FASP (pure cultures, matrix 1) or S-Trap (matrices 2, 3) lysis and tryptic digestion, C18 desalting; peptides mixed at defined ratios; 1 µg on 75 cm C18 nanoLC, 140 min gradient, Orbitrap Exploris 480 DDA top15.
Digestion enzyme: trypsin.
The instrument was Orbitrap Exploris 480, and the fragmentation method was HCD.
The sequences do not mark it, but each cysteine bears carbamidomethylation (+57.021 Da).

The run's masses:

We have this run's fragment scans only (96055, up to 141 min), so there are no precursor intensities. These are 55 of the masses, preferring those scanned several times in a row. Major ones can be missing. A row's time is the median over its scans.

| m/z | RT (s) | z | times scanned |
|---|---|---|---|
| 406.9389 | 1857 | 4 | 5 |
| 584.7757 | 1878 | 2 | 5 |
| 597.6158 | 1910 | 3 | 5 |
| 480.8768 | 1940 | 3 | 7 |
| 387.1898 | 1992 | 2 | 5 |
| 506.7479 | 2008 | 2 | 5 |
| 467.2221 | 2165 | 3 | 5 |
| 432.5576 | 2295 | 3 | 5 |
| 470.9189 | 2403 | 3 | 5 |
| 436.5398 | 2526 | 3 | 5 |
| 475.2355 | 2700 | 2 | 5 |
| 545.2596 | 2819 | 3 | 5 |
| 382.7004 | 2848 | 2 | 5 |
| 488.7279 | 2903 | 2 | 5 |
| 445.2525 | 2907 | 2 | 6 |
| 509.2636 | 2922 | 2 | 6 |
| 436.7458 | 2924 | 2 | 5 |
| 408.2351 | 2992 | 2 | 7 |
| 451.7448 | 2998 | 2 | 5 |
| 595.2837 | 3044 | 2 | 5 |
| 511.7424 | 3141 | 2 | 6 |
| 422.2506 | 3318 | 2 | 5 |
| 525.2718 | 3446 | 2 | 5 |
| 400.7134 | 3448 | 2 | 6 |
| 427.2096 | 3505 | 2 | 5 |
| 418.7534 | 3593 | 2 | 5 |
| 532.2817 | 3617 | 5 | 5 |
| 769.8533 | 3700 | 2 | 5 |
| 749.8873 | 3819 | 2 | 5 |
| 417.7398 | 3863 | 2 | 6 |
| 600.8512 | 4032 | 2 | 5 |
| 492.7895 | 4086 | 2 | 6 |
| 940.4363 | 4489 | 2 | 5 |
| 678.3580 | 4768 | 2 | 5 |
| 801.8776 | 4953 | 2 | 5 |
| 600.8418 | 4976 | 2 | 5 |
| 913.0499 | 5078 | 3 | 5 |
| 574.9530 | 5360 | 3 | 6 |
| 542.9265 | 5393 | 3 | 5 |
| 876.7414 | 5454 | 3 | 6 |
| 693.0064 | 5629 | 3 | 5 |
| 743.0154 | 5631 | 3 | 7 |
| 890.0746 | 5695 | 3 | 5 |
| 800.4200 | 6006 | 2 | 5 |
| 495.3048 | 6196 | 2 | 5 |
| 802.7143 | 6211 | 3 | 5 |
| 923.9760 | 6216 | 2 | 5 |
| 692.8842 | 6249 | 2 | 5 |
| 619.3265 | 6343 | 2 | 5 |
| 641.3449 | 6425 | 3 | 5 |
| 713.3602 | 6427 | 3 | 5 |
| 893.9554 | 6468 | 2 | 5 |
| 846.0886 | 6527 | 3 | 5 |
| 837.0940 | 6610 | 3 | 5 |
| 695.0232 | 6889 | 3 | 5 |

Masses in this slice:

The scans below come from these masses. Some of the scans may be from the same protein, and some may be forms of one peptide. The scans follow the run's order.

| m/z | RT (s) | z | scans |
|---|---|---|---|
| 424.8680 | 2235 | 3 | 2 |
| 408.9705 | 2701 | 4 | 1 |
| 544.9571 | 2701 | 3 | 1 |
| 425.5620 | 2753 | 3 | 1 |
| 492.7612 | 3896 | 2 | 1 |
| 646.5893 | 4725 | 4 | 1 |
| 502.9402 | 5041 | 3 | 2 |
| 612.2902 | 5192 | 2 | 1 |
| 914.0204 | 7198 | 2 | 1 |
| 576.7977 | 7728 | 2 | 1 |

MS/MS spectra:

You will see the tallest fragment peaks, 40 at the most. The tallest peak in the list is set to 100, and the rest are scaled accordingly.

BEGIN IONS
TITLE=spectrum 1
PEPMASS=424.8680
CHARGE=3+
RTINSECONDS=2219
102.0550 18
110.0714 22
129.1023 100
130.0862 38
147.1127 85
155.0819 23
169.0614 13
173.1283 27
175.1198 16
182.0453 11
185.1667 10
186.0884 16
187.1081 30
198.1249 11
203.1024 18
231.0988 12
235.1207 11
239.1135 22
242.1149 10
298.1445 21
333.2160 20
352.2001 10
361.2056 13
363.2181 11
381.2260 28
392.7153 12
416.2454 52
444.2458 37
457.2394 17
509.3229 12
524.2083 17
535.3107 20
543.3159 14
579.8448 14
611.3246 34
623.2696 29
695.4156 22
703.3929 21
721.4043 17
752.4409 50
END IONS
Ions assigned: none made
Top hit: no peptide assigned

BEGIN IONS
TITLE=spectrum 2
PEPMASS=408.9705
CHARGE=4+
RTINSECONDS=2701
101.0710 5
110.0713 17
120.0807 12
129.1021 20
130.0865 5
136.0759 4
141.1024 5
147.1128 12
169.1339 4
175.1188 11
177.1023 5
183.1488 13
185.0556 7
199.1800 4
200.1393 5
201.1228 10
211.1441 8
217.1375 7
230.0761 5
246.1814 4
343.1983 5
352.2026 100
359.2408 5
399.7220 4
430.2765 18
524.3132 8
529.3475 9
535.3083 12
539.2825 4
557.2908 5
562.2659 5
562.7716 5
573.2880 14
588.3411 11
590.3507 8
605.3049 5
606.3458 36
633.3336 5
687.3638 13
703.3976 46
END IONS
Ions assigned: 175.1188 y1, 359.2408 y3, 430.2765 y4, 529.3475 y5, 524.3132 y10^2, 588.3411 y11^2, 230.0761 b2, 101.0710 immonium Q, 110.0713 immonium H
Top hit: DNDIQGRPAHVAAIR (prob. 99%)
Likely interfering peptide: LPATSSLK (2+), giving 147.1128 y1, 211.1441 b2, 535.3083 y5, 557.2908 b6, 606.3458 y6, 703.3976 y7

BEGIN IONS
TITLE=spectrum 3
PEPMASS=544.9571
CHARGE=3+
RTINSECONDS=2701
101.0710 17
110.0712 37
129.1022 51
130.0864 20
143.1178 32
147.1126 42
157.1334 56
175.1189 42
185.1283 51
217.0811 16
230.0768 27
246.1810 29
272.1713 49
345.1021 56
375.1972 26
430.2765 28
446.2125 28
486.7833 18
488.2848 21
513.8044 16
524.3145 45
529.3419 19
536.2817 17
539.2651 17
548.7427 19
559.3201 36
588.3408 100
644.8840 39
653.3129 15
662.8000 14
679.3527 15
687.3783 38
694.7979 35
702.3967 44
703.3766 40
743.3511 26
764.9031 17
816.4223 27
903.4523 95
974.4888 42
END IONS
Same neutral mass as scan 2, at another charge and at about the same time. Recurring here: scan 2's b2, y1, y4, y5, y10^2 and y11^2.
Ions assigned: 175.1189 y1, 430.2765 y4, 529.3419 y5, 524.3145 y10^2, 588.3408 y11^2, 644.8840 y12^2, 702.3967 y13^2, 230.0768 b2, 345.1021 b3, 101.0710 immonium Q, 110.0712 immonium H
Top hit: DNDIQGRPAHVAAIR (prob. 99%)
Likely interfering peptide: IASEQAIAER (2+), giving 185.1283 b2, 375.1972 y3, 488.2848 y4, 559.3201 y5, 687.3783 y6, 816.4223 y7, 903.4523 y8, 974.4888 y9

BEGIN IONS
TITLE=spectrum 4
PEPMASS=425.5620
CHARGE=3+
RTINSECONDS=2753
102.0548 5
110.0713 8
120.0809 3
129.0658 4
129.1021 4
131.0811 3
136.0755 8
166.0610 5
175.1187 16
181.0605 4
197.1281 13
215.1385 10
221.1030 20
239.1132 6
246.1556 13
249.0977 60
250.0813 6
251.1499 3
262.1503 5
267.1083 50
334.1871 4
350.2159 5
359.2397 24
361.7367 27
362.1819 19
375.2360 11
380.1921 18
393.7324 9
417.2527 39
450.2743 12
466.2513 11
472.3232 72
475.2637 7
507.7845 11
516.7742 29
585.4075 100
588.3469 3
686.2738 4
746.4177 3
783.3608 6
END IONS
Ions assigned: 175.1187 y1, 262.1503 y2, 375.2360 y3, 466.2513 y8^2, 516.7742 y9^2, 783.3608 b7-H2O, 102.0548 a1, 215.1385 a2
Top hit: EITGRDEVLSR (prob. 90%)
Likely interfering peptide: EHILLAR (2+), giving 246.1556 y2, 267.1083 b2, 359.2397 y3, 380.1921 b3, 472.3232 y4, 585.4075 y5

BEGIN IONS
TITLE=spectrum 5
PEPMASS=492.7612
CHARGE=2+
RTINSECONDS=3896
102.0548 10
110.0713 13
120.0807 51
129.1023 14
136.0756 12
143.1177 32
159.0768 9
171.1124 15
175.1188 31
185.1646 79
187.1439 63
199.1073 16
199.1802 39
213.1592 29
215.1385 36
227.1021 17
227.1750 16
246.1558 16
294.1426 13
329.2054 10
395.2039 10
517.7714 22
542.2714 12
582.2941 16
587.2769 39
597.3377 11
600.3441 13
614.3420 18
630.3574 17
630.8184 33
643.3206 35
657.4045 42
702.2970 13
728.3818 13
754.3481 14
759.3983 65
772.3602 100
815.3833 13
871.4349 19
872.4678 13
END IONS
Ions assigned: 175.1188 y1, 395.2039 y3, 542.2714 y4, 643.3206 y5, 772.3602 y6, 871.4349 y7, 213.1592 b2, 754.3481 y6-H2O, 185.1646 a2, 102.0548 immonium E, 120.0807 immonium F, 136.0756 immonium Y
Top hit: LVETFYGR (prob. 99%)

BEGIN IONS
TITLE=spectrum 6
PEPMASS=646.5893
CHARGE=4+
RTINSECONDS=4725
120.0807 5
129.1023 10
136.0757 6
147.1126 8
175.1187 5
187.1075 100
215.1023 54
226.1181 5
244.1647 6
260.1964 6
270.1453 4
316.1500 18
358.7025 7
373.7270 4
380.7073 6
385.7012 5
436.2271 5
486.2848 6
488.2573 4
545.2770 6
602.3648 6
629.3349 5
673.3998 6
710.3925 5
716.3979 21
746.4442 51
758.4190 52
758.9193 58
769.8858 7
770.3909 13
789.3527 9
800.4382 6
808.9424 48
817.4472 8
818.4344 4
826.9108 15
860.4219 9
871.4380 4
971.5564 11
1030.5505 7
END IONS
Ions assigned: 147.1126 y1, 244.1647 y2, 716.3979 y6, 358.7025 y6^2, 817.4472 y7, 769.8858 b16^2, 826.9108 b17^2, 129.1023 y1-H2O, 120.0807 immonium F, 136.0757 immonium Y, 770.3909 b16^2 13C
Top hit: SGAYGGKPVQAHTGVQNLTPDLFPK selected as M+1 (prob. 90%)

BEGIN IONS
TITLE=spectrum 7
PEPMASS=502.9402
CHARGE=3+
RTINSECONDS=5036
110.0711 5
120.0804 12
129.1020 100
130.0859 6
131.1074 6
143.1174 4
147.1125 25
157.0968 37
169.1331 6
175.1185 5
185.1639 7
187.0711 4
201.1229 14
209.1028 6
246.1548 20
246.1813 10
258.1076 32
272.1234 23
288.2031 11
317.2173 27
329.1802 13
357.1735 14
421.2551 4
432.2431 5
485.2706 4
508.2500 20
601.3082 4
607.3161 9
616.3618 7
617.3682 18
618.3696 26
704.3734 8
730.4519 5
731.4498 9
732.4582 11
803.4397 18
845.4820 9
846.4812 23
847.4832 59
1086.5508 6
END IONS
Ions assigned: 175.1185 y1, 246.1548 y2, 508.2500 y4, 607.3161 y5, 704.3734 y6, 1086.5508 y10, 421.2551 b4, 803.4397 b8, 185.1639 a2, 110.0711 immonium H, 120.0804 immonium F
Top hit: VLAHPDLGPVFDAR (prob. 90%)

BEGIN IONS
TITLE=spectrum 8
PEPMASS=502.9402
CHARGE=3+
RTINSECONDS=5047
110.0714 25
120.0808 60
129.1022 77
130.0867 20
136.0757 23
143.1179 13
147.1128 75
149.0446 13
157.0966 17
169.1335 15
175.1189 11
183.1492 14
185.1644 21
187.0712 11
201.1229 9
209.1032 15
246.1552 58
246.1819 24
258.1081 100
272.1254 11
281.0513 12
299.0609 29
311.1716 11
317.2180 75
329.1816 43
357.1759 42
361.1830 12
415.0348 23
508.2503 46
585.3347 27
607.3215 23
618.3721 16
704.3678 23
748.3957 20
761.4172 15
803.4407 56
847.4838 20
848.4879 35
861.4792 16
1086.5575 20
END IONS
The same precursor as scan 7 and at about the same time. Shared peaks include that scan's b8, y1, y2, y4, y5, y6 and y10.
Ions assigned: 175.1189 y1, 246.1552 y2, 361.1830 y3, 508.2503 y4, 607.3215 y5, 704.3678 y6, 1086.5575 y10, 803.4407 b8, 185.1644 a2, 110.0714 immonium H, 120.0808 immonium F
Top hit: VLAHPDLGPVFDAR (prob. 99%)

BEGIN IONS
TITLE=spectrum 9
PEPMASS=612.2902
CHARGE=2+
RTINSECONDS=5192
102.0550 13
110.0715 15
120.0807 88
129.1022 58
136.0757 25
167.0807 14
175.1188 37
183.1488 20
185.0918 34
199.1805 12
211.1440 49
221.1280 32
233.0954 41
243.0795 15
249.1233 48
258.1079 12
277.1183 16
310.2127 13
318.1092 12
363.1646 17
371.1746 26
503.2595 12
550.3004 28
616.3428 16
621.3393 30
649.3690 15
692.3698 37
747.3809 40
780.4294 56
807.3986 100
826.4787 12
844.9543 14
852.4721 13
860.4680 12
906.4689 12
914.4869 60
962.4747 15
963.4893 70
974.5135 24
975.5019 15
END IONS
Ions assigned: 175.1188 y1, 550.3004 y4, 621.3393 y5, 692.3698 y6, 807.3986 y7, 906.4689 y8, 963.4893 y9, 318.1092 b3, 243.0795 b2-H2O, 102.0550 a1, 233.0954 a2, 258.1079 int DAA, 120.0807 immonium F
Top hit: EMGVDAAFIDR (prob. 99%)

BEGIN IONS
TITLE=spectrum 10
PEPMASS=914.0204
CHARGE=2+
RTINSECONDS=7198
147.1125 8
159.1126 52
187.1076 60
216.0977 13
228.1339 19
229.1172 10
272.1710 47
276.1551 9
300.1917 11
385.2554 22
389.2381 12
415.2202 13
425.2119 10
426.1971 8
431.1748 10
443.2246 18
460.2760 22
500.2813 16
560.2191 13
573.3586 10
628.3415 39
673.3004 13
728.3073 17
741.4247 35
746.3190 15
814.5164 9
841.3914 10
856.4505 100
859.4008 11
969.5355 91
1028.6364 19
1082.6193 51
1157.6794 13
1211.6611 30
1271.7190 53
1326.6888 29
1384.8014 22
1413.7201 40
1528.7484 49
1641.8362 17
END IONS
Ions assigned: 147.1125 y1, 276.1551 y2, 389.2381 y3, 460.2760 y4, 573.3586 y5, 1028.6364 y9, 1157.6794 y10, 1271.7190 y11, 1384.8014 y12, 228.1339 b2, 443.2246 b4, 425.2119 b4-H2O, 426.1971 b4-NH3
Top hit: LNSQINELTQLLALEK (prob. 90%)
Likely interfering peptide: SVLDSDELLDIQDLPR (2+), giving 187.1076 b2, 272.1710 y2, 300.1917 b3, 385.2554 y3, 415.2202 b4, 500.2813 y4, 628.3415 y5, 741.4247 y6, 746.3190 b7, 856.4505 y7, 859.4008 b8, 969.5355 y8, 1082.6193 y9, 1211.6611 y10, 1326.6888 y11, 1413.7201 y12, 1528.7484 y13, 1641.8362 y14

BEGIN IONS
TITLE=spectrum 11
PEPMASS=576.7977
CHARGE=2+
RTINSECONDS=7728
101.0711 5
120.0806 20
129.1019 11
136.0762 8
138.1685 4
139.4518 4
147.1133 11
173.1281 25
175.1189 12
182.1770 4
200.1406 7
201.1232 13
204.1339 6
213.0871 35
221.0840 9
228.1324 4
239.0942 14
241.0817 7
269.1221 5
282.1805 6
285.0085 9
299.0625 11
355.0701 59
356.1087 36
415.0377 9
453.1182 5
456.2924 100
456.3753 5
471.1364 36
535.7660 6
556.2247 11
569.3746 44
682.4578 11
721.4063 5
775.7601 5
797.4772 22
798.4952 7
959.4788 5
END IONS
Ions assigned: none made
Top hit: no confident match

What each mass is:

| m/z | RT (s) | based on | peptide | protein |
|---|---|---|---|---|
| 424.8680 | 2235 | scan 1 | unknown | - |
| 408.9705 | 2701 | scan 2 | DNDIQGRPAHVAAIR | Truncated haemoglobin (Q1MMQ0) |
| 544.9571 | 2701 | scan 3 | DNDIQGRPAHVAAIR | Truncated haemoglobin (Q1MMQ0) |
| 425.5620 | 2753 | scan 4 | EITGRDEVLSR | Chemotaxis protein (Q1MC19) |
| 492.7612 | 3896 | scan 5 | LVETFYGR | Truncated haemoglobin (Q1MMQ0) |
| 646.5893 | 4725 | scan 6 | SGAYGGKPVQAHTGVQNLTPDLFPK selected as M+1 | Truncated haemoglobin (Q1MMQ0) |
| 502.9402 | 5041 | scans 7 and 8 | VLAHPDLGPVFDAR | Truncated haemoglobin (Q1MMQ0) |
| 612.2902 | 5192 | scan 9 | EMGVDAAFIDR | Truncated haemoglobin (Q1MMQ0) |
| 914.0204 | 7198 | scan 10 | LNSQINELTQLLALEK | Chemotaxis protein (Q1MC19) |
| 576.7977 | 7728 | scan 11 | unknown | - |

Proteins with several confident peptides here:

- Scans 2, 3, 5, 6, 7, 8 and 9: 5 peptides of Truncated haemoglobin (RL0262, Q1MMQ0, Rhizobium johnstonii). These scans cover residues 2-16, 25-57 and 80-104 of its 155 residues.
- Scans 4 and 10: 2 peptides of Chemotaxis protein (RL4023, Q1MC19, Rhizobium johnstonii). These scans cover residues 47-73 of its 343 residues.